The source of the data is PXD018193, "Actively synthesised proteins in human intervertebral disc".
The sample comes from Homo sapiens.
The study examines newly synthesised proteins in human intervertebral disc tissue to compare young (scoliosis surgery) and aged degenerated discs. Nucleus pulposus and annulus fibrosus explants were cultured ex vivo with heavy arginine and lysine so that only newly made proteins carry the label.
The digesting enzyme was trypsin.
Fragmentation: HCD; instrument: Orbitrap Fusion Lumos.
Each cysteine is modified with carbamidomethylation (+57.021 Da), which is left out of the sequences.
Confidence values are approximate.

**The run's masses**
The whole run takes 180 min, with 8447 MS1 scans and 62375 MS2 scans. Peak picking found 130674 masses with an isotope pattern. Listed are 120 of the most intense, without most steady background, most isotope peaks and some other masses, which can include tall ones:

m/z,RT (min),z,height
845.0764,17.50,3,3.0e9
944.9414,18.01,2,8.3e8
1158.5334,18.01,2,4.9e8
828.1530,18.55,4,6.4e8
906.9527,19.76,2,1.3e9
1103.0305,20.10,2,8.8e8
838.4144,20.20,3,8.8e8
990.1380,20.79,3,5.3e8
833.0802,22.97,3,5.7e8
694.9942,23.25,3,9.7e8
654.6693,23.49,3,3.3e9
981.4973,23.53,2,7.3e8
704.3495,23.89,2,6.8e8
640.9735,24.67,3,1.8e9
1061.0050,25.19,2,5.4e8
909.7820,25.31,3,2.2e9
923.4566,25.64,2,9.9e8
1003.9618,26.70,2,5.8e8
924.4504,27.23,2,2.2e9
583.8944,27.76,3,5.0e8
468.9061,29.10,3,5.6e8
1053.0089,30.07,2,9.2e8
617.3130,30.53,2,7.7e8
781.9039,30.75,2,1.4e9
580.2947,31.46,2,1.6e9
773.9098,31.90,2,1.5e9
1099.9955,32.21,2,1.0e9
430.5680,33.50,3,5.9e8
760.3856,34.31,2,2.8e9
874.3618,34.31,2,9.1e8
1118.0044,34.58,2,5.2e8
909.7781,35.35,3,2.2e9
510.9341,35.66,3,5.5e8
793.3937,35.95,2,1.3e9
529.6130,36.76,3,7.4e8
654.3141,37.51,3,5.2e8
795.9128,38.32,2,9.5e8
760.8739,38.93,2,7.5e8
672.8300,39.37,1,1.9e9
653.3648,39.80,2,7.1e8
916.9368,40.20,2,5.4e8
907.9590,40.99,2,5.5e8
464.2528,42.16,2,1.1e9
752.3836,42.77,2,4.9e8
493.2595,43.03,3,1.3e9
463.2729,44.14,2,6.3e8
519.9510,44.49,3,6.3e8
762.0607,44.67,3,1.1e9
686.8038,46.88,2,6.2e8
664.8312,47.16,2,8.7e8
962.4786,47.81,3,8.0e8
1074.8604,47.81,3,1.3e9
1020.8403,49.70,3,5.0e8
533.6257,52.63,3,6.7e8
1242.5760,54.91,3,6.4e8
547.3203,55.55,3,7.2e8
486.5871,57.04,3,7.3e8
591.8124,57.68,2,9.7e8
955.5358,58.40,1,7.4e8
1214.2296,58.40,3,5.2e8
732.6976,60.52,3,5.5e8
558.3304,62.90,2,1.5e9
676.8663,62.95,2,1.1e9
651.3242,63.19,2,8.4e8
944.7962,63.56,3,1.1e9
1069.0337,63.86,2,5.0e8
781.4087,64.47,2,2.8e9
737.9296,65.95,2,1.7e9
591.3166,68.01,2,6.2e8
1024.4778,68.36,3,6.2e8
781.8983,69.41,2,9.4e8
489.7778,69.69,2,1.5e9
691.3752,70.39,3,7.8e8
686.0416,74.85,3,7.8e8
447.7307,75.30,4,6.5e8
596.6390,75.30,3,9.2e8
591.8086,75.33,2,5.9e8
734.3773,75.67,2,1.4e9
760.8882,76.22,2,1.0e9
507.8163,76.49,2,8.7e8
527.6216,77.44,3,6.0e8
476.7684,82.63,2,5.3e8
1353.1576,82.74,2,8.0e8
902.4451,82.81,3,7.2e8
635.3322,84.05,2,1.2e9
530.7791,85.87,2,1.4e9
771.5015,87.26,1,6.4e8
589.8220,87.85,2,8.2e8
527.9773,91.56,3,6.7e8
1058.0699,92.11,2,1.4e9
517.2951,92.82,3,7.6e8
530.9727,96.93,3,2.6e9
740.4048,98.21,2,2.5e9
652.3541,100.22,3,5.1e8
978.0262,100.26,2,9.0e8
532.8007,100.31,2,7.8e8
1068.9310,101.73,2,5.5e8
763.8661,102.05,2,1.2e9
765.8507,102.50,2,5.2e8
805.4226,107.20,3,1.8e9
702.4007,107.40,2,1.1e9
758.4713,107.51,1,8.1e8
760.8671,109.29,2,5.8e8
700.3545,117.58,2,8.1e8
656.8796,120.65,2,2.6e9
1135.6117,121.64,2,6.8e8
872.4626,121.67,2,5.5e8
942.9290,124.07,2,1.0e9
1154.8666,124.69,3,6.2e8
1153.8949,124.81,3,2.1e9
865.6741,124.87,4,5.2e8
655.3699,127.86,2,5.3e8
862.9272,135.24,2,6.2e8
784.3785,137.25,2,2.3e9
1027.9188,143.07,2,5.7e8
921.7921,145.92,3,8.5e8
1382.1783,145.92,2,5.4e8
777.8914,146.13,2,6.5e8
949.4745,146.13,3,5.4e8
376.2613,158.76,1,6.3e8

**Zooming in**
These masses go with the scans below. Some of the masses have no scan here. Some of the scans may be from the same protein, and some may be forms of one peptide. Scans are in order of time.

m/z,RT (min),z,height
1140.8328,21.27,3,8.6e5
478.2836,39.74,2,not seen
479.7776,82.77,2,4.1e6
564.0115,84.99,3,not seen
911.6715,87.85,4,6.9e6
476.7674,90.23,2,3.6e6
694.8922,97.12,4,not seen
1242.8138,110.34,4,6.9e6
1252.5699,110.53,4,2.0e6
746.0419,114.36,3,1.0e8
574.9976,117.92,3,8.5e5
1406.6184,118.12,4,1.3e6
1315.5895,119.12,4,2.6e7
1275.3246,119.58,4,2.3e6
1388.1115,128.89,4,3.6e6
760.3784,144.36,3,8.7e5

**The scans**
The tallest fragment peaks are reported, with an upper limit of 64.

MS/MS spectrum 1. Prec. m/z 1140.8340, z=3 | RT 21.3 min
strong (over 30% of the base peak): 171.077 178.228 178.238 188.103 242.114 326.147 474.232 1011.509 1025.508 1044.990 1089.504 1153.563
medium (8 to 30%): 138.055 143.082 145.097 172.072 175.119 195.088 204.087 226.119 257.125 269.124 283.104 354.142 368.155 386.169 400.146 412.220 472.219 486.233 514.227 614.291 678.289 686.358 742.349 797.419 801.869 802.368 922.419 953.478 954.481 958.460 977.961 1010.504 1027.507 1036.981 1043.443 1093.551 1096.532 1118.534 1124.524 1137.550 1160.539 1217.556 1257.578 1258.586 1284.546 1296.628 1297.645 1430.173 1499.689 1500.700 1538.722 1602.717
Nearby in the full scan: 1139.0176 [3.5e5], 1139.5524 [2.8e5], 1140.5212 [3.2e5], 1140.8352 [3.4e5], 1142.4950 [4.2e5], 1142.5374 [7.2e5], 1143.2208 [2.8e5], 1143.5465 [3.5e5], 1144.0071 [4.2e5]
Interpreted peaks: nothing assigned
Candidates, best first: no confident match

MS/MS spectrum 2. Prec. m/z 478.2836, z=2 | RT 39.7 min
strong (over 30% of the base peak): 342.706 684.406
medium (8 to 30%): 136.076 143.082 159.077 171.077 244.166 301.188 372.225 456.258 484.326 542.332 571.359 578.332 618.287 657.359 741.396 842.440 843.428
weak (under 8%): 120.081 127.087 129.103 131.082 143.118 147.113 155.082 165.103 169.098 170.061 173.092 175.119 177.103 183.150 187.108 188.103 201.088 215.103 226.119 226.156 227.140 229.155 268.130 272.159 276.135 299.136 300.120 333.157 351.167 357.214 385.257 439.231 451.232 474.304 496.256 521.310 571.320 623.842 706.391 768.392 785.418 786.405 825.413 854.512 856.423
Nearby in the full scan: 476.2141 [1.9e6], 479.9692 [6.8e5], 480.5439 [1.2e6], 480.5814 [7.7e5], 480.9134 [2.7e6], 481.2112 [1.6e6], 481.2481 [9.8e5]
Interpreted peaks:
- y1 +R, 175.119
- y3 +IP, 385.257
- y4 +V, 484.326
- b1 +(+43.01)-V, 143.082
- b2-H2O, 226.119
Candidates, best first:
#1 (+43.01)-VTVEVIPR (confidence 60%)
#2 something unlisted (confidence 40%)

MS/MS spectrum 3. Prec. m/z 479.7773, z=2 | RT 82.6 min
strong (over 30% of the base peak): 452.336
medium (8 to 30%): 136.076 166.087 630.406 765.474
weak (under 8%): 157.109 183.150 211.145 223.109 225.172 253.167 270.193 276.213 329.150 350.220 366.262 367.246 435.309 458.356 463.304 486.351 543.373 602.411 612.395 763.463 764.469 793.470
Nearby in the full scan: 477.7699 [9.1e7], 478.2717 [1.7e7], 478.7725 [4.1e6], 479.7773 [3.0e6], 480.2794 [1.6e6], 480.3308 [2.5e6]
Interpreted peaks:
- y1 +F, 166.087
- y2 +Y, 329.150
- b2 +R(+6.02)L, 276.213
- b4 +PI, 486.351
- b5 +G, 543.373
- b6 +S, 630.406
- b7 +Y, 793.470
- b6-H2O, 612.395
- a4, 458.356
- a6, 602.411
- a7, 765.474
- Imm-Y, 136.076
Candidates, best first:
#1 R(+6.02)LPIGSYF (confidence 99%)

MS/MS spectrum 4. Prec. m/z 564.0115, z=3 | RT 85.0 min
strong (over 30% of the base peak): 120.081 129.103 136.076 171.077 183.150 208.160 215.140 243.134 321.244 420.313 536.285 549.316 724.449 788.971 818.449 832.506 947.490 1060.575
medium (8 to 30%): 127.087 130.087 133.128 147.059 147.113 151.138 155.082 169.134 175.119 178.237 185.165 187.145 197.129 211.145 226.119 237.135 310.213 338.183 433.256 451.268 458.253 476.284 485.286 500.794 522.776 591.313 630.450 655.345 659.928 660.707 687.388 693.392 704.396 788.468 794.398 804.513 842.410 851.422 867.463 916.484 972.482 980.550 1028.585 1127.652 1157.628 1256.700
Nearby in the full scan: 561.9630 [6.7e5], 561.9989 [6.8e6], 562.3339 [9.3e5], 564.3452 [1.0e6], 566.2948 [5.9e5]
Interpreted peaks:
- y1 +K(+4.03), 151.138
- y2 +G, 208.160
- y3 +L, 321.244
- y4 +V, 420.313
- y6 +PI, 630.450
- y12 2+, 659.928
- y13 2+ +E, 724.449
- y14 2+ +E, 788.971
- b2 +IE, 243.134
- b9, 1060.575
- b10 +P, 1157.628
- y1-H2O, 133.128
- a2, 215.140
- PIV internal, 310.213
Candidates, best first:
#1 IEEIR(+6.02)LEGNPIVLGK(+4.03) (confidence 99%)

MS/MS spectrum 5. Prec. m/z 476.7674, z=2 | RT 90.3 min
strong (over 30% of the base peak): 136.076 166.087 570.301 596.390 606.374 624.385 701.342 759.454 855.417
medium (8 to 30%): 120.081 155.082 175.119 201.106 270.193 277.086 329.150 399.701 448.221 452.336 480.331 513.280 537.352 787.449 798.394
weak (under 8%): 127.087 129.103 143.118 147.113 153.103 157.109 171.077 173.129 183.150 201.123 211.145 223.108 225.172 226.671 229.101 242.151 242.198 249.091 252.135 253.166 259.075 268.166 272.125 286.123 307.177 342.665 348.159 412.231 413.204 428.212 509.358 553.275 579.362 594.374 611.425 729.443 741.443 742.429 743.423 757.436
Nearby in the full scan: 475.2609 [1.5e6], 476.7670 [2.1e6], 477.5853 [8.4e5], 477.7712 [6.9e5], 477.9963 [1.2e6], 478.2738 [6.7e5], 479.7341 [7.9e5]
Against scan 3, this peptide measures about 6.02 Da lighter. Shared peaks include scan 3's y1 and y2. Moved by the same mass: that scan's b2 to 270.193, b4 to 480.331, b5 to 537.352, b6 to 624.385, b7 to 787.449.
Interpreted peaks:
- y1 +F, 166.087
- y2 +Y, 329.150
- b2 +RL, 270.193
- b4 +PI, 480.331
- b5 +G, 537.352
- b6 +S, 624.385
- b7 +Y, 787.449
- b2-NH3, 253.166
- b6-H2O, 606.374
- a2, 242.198
- a4, 452.336
- a5, 509.358
- a6, 596.390
- a7, 759.454
- LP-CO internal, 183.150
- LP internal, 211.145
- PIG internal, 268.166
- Imm-F, 120.081
- Imm-Y, 136.076
Candidates, best first:
#1 RLPIGSYF (confidence 99%)

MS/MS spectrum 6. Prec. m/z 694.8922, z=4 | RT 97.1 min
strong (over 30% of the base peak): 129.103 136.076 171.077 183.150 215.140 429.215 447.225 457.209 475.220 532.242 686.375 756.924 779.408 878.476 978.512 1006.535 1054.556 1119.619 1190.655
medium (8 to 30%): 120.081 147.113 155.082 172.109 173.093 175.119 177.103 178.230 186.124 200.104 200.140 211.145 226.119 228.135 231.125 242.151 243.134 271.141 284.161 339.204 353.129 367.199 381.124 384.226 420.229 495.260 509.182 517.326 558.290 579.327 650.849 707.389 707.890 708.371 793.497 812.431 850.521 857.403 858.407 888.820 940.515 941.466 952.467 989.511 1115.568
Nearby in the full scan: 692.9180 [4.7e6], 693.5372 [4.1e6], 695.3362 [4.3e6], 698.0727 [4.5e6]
Interpreted peaks:
- y1 +K, 147.113
- y3 +CL, 420.229
- y8, 978.512
- y9 +H, 1115.568
- y9 2+, 558.290
- y11 2+ +GK, 650.849
- y12 2+ +L, 707.389
- y13 2+ +V, 756.924
- b2 +IE, 243.134
- b8, 940.515
- b9 +N, 1054.556
- y1-H2O, 129.103
- a2, 215.140
- Imm-F, 120.081
- y12 2+ isotope, 707.890
Candidates, best first:
#1 IEEIRLEGNPIVLGKHPNSFICLK (confidence 90%)

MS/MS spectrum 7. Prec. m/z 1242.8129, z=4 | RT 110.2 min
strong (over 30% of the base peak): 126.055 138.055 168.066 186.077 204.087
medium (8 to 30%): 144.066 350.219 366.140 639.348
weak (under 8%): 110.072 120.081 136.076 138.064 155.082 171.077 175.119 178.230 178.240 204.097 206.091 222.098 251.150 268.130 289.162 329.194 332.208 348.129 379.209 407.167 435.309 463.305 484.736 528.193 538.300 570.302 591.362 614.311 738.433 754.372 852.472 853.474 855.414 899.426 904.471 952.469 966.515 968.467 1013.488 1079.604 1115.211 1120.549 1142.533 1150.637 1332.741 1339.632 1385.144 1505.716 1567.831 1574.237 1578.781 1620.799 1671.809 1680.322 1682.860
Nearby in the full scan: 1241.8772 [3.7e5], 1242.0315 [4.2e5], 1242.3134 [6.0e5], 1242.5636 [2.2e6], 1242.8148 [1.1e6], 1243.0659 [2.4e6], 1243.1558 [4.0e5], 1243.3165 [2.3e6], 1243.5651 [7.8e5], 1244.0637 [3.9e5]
Interpreted peaks:
- y1 +R, 175.119
- y4 +SYI, 538.300
- y5 +T, 639.348
- y6 +D, 754.372
- b3 +VIH, 350.219
- b4 +L, 463.305
- b5 +Q, 591.362
- b6 +F, 738.433
- b7 +N, 852.472
- b8 +N, 966.515
- b9 +I, 1079.604
- b10 +A, 1150.637
- b3-H2O, 332.208
- b12-H2O, 1332.741
- a4, 435.309
- oxonium HexNAc fragment, 138.055
- oxonium HexNAc fragment, 144.066
- oxonium HexNAc-2H2O, 168.066
- oxonium HexNAc-H2O, 186.077
- oxonium HexNAc, 204.087
- oxonium HexHexNAc, 366.140
- oxonium Hex2HexNAc, 528.193
- Y1 3+, 1120.549
- Y0 2+, 1578.781
- Y1 2+, 1680.322
- IH internal, 251.150
- HLQ internal, 379.209
- Imm-H, 110.072
- Imm-F, 120.081
- Imm-Y, 136.076
- b7 isotope, 853.474
Candidates, best first:
#1 VIHLQFNNIASITDDTFCKANDTSYIR with an N-glycan of about 1810 Da, composition not settled, taking the precursor as the M+2 isotope peak (confidence 90%)

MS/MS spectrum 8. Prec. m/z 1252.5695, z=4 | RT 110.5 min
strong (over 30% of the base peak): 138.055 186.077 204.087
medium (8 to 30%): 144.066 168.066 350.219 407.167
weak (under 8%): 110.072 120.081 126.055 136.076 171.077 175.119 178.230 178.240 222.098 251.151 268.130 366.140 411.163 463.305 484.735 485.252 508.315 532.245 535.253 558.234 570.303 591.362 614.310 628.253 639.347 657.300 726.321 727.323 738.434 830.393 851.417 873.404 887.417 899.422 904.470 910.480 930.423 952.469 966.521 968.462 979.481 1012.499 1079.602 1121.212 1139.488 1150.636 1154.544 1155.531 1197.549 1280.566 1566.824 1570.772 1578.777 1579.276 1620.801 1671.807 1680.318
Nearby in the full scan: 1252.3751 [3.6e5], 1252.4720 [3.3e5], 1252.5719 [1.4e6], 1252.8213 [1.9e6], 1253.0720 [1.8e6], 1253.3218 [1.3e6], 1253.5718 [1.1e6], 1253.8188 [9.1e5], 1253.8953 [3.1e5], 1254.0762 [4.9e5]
Interpreted peaks:
- y1 +R, 175.119
- y5, 639.347
- b3 +VIH, 350.219
- b4 +L, 463.305
- b5 +Q, 591.362
- b6 +F, 738.434
- b8 +NN, 966.521
- b9 +I, 1079.602
- b10 +A, 1150.636
- b14, 1566.824
- oxonium HexNAc fragment, 138.055
- oxonium HexNAc fragment, 144.066
- oxonium HexNAc-2H2O, 168.066
- oxonium HexNAc-H2O, 186.077
- oxonium HexNAc, 204.087
- oxonium HexHexNAc, 366.140
- Y0 2+, 1578.777
- Y1 2+, 1680.318
- IH internal, 251.151
- Imm-H, 110.072
- Imm-F, 120.081
- Imm-Y, 136.076
- Y0 2+ isotope, 1579.276
Candidates, best first:
#1 VIHLQFNNIASITDDTFCKANDTSYIR carrying about 1851 Da of N-glycan of unsettled composition (confidence 90%)

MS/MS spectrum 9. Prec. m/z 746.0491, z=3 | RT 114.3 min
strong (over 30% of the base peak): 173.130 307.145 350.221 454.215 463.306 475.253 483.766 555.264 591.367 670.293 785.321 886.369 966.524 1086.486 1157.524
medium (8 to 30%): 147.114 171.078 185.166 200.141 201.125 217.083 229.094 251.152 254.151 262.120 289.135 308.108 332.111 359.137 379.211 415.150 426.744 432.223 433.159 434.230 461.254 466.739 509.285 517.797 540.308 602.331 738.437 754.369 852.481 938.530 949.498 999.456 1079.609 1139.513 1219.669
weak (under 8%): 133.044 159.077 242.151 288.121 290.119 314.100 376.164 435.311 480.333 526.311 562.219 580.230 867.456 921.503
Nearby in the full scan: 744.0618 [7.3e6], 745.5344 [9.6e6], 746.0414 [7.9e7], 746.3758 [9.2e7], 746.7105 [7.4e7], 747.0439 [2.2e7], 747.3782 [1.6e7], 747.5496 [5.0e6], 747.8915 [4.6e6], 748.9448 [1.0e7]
Interpreted peaks:
- y1 +K, 147.114
- y2 +C, 307.145
- y3 +F, 454.215
- y4 +T, 555.264
- y5 +D, 670.293
- y6 +D, 785.321
- y7 +T, 886.369
- y8 +I, 999.456
- y9 +S, 1086.486
- y10 +A, 1157.524
- b3 +VIH, 350.221
- b4 +L, 463.306
- b5 +Q, 591.367
- b6 +F, 738.437
- b7 +N, 852.481
- b7 2+, 426.744
- b8 +N, 966.524
- b8 2+, 483.766
- b9 +I, 1079.609
- b9 2+, 540.308
- y2-H2O, 289.135
- y2-NH3, 290.119
- y10-H2O, 1139.513
- b8-NH3, 949.498
- b8-NH3 2+, 475.253
- b11-H2O, 1219.669
- a2, 185.166
- a4, 435.311
- a8, 938.530
- AS internal, 159.077
- SI-CO internal, 173.130
- SI internal, 201.125
- TD internal, 217.083
- NN internal, 229.094
- LQ internal, 242.151
- IH internal, 251.152
- FN internal, 262.120
- FC internal, 308.108
- TDD-H2O internal, 314.100
- TDD internal, 332.111
- FNN internal, 376.164
- HLQ internal, 379.211
- TDDT internal, 433.159
- Imm-C(cam), 133.044
Candidates, best first:
#1 VIHLQFNNIASITDDTFCK (confidence 90%)

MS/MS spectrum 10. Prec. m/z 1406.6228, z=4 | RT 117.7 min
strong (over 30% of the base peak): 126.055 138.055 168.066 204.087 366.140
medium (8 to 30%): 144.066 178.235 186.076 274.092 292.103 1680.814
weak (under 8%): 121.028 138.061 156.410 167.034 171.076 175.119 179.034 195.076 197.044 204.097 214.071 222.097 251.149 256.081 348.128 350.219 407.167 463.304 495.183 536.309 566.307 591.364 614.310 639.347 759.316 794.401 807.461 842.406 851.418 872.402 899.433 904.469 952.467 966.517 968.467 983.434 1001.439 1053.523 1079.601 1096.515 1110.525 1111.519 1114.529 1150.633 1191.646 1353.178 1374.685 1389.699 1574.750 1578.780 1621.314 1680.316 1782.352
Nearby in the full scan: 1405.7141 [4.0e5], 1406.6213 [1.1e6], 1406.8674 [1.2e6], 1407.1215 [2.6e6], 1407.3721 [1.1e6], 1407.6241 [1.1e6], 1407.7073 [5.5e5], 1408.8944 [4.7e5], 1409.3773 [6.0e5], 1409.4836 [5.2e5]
Interpreted peaks:
- y1 +R, 175.119
- y5, 639.347
- b3 +VIH, 350.219
- b4 +L, 463.304
- b5 +Q, 591.364
- b8 +FNN, 966.517
- b9 +I, 1079.601
- b10 +A, 1150.633
- oxonium HexNAc fragment, 138.055
- oxonium HexNAc fragment, 144.066
- oxonium HexNAc-2H2O, 168.066
- oxonium HexNAc-H2O, 186.076
- oxonium HexNAc, 204.087
- oxonium HexHexNAc, 366.140
- Y0 2+, 1578.780
- Y1 2+, 1680.316
- IH internal, 251.149
- Y1 2+ isotope, 1680.814
Candidates, best first:
#1 VIHLQFNNIASITDDTFCKANDTSYIR plus an N-glycan near 2467 Da; its composition is open (confidence 90%)

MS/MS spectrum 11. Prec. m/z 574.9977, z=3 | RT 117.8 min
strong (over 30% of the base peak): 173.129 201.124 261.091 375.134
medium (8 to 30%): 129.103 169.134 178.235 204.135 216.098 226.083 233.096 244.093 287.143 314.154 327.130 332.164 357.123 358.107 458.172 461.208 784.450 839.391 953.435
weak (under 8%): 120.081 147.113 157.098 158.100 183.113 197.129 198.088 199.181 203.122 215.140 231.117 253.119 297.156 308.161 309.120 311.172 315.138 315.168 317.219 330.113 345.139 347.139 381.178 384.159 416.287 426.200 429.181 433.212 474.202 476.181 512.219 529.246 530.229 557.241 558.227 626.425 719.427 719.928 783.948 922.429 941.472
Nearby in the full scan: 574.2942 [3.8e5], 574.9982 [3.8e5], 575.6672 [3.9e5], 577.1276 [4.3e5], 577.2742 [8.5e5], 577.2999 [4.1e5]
Interpreted peaks:
- y1 +K, 147.113
- y2 +G, 204.135
- y3 +L, 317.219
- y4 +V, 416.287
- y6 +PI, 626.425
- y13 2+, 719.427
- y14 2+ +E, 783.948
- b1 +(+43.01)-I, 157.098
- a1, 129.103
- y13 2+ isotope, 719.928
- y14 2+ isotope, 784.450
Candidates, best first:
#1 (+43.01)-IEEIRLEGNPIVLGK (confidence 40%)
#2 something unlisted (confidence 60%)

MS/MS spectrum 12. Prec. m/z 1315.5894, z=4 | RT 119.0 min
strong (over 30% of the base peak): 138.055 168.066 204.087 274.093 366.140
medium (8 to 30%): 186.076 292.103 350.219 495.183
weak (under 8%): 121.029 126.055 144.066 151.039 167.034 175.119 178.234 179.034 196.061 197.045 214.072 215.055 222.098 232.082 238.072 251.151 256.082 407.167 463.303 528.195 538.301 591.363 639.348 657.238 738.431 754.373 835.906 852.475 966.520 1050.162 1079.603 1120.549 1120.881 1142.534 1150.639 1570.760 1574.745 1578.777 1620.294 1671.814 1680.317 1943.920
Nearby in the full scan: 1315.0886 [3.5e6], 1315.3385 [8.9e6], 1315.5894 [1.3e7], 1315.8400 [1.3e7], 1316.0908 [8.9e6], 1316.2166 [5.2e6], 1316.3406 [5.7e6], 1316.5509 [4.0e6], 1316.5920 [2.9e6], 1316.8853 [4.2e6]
Interpreted peaks:
- y1 +R, 175.119
- y4 +SYI, 538.301
- y5 +T, 639.348
- y6 +D, 754.373
- b3 +VIH, 350.219
- b4 +L, 463.303
- b5 +Q, 591.363
- b6 +F, 738.431
- b7 +N, 852.475
- b8 +N, 966.520
- b9 +I, 1079.603
- b10 +A, 1150.639
- oxonium HexNAc fragment, 138.055
- oxonium HexNAc fragment, 144.066
- oxonium HexNAc-2H2O, 168.066
- oxonium HexNAc-H2O, 186.076
- oxonium HexNAc, 204.087
- oxonium HexHexNAc, 366.140
- oxonium Hex2HexNAc, 528.195
- Y1 3+, 1120.549
- Y0 2+, 1578.777
- Y1 2+, 1680.317
- Y4 2+, 1943.920
- IH internal, 251.151
- Y1 3+ isotope, 1120.881
Candidates, best first:
#1 VIHLQFNNIASITDDTFCKANDTSYIR, glycosylated (about 2102 Da of glycan, composition uncertain), taking the precursor as the M+1 isotope peak (confidence 90%)

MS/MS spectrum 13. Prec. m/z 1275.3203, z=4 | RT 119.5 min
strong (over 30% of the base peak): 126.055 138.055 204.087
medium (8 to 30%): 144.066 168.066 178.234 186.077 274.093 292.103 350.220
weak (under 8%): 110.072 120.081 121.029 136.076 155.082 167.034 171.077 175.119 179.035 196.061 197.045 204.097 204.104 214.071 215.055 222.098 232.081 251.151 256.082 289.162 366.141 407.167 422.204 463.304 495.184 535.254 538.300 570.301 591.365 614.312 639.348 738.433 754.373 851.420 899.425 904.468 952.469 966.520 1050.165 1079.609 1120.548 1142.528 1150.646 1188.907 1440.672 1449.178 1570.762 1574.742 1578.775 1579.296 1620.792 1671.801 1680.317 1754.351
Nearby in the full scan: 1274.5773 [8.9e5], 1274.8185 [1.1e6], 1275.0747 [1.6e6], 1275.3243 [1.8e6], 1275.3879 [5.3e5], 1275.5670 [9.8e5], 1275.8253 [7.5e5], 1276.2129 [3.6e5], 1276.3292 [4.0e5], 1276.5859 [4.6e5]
Interpreted peaks:
- y1 +R, 175.119
- y4 +SYI, 538.300
- y5 +T, 639.348
- y6 +D, 754.373
- b3 +VIH, 350.220
- b4 +L, 463.304
- b5 +Q, 591.365
- b6 +F, 738.433
- b8 +NN, 966.520
- b9 +I, 1079.609
- b10 +A, 1150.646
- oxonium HexNAc fragment, 138.055
- oxonium HexNAc fragment, 144.066
- oxonium HexNAc-2H2O, 168.066
- oxonium HexNAc-H2O, 186.077
- oxonium HexNAc, 204.087
- oxonium HexHexNAc, 366.141
- Y1 3+, 1120.548
- Y0 2+, 1578.775
- Y1 2+, 1680.317
- IH internal, 251.151
- Imm-H, 110.072
- Imm-F, 120.081
- Imm-Y, 136.076
Candidates, best first:
#1 VIHLQFNNIASITDDTFCKANDTSYIR with an N-glycan of about 1940 Da, composition not settled, taking the precursor as the M+2 isotope peak (confidence 90%)

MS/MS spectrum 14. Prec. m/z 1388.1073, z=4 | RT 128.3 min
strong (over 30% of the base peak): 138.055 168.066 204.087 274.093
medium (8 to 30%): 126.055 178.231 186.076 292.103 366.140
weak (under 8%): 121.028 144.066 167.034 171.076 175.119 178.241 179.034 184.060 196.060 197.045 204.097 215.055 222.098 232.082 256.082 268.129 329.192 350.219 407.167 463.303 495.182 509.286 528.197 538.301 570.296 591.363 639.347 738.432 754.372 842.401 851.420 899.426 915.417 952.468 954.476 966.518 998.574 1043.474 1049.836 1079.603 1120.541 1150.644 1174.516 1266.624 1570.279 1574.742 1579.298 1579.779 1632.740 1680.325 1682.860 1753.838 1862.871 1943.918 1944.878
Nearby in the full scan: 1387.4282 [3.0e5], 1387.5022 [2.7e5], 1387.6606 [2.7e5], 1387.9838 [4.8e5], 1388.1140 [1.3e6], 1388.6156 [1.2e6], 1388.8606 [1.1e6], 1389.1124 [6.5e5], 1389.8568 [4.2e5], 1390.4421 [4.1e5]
Interpreted peaks:
- y1 +R, 175.119
- y4 +SYI, 538.301
- y5 +T, 639.347
- y6 +D, 754.372
- b3 +VIH, 350.219
- b4 +L, 463.303
- b5 +Q, 591.363
- b6 +F, 738.432
- b8 +NN, 966.518
- b9 +I, 1079.603
- b10 +A, 1150.644
- oxonium HexNAc fragment, 138.055
- oxonium HexNAc fragment, 144.066
- oxonium HexNAc-2H2O, 168.066
- oxonium HexNAc-H2O, 186.076
- oxonium HexNAc, 204.087
- oxonium NeuAc-H2O, 274.093
- oxonium NeuAc, 292.103
- oxonium HexHexNAc, 366.140
- oxonium Hex2HexNAc, 528.197
- Y1 3+, 1120.541
- Y1 2+, 1680.325
- Y3 2+, 1862.871
- Y4 2+, 1943.918
Candidates, best first:
#1 VIHLQFNNIASITDDTFCKANDTSYIR with an N-glycan of about 2393 Da, composition not settled (confidence 90%)

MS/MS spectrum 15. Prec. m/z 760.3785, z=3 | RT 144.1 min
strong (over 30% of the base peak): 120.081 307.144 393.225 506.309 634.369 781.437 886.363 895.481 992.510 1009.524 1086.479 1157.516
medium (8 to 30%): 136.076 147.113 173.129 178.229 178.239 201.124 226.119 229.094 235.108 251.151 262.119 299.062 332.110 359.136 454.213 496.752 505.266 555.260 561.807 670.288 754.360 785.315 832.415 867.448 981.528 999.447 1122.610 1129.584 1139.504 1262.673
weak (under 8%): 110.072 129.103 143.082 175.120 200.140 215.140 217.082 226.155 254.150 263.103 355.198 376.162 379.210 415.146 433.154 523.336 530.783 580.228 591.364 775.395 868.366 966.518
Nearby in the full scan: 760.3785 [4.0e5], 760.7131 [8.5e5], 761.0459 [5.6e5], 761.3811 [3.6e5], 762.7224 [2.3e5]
Compared with scan 9, the neutral mass is about 42.99 Da heavier. The peaks in common include scan 9's y3, y4, y5, y6, y7, y8, y9 and y10. Moved by the same mass, divided by the ion's charge: scan 9's b5 to 634.369, b6 to 781.437, b7 to 895.481, b8 to 1009.524, b8 2+ to 505.266.
Interpreted peaks:
- y1 +K, 147.113
- y2 +C, 307.144
- y3 +F, 454.213
- y4 +T, 555.260
- y5 +D, 670.288
- y6 +D, 785.315
- y7 +T, 886.363
- y8 +I, 999.447
- y9 +S, 1086.479
- y10 +A, 1157.516
- b1 +(+43.01)-V, 143.082
- b3 +IH, 393.225
- b4 +L, 506.309
- b5 +Q, 634.369
- b6 +F, 781.437
- b7 +N, 895.481
- b8 +N, 1009.524
- b8 2+, 505.266
- b9 +I, 1122.610
- b9 2+, 561.807
- y1-H2O, 129.103
- y10-H2O, 1139.504
- b8-NH3 2+, 496.752
- b11-H2O, 1262.673
- a8, 981.528
- SI-CO internal, 173.129
- SI internal, 201.124
- IT internal, 215.140
- TD internal, 217.082
- NN internal, 229.094
- IH internal, 251.151
- FN internal, 262.119
- TDD internal, 332.110
- FNN internal, 376.162
- HLQ internal, 379.210
- TDDT internal, 433.154
- Imm-H, 110.072
- Imm-F, 120.081
Candidates, best first:
#1 (+43.01)-VIHLQFNNIASITDDTFCK (confidence 85%)
#2 something unlisted (confidence 15%)

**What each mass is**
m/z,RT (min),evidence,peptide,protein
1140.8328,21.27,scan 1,unassigned,-
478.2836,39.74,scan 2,(+43.01)-VTVEVIPR (uncertain),"F2 of Bos taurus, a contaminant, if the peptide is right"
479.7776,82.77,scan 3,R(+6.02)LPIGSYF,OGN
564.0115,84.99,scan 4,IEEIR(+6.02)LEGNPIVLGK(+4.03),OGN
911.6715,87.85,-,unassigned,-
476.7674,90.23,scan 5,RLPIGSYF,OGN
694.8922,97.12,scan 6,IEEIRLEGNPIVLGKHPNSFICLK,OGN
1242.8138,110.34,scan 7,"VIHLQFNNIASITDDTFCKANDTSYIR with an N-glycan of about 1810 Da, composition not settled, taking the precursor as the M+2 isotope peak",OGN
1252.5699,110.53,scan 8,VIHLQFNNIASITDDTFCKANDTSYIR carrying about 1851 Da of N-glycan of unsettled composition,OGN
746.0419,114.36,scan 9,VIHLQFNNIASITDDTFCK,OGN
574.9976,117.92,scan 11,(+43.01)-IEEIRLEGNPIVLGK (only a guess),"OGN, if the peptide is right"
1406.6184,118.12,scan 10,"VIHLQFNNIASITDDTFCKANDTSYIR, glycosylated (about 2467 Da of glycan, composition uncertain)",OGN
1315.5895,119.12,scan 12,"VIHLQFNNIASITDDTFCKANDTSYIR with an N-glycan of about 2102 Da, composition not settled, taking the precursor as the M+1 isotope peak",OGN
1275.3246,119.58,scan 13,"VIHLQFNNIASITDDTFCKANDTSYIR, glycosylated (about 1940 Da of glycan, composition uncertain), taking the precursor as the M+2 isotope peak",OGN
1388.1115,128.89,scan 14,"VIHLQFNNIASITDDTFCKANDTSYIR with an N-glycan of about 2393 Da, composition not settled",OGN
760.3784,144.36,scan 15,(+43.01)-VIHLQFNNIASITDDTFCK,OGN

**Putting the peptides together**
- Scans 3, 4, 5, 6, 7, 8, 9, 10, 12, 13, 14 and 15: 5 peptides of Mimecan (OGN, P20774). These scans cover residues 238-264 and 267-298 of its 298 residues. Scan 11 may belong here too.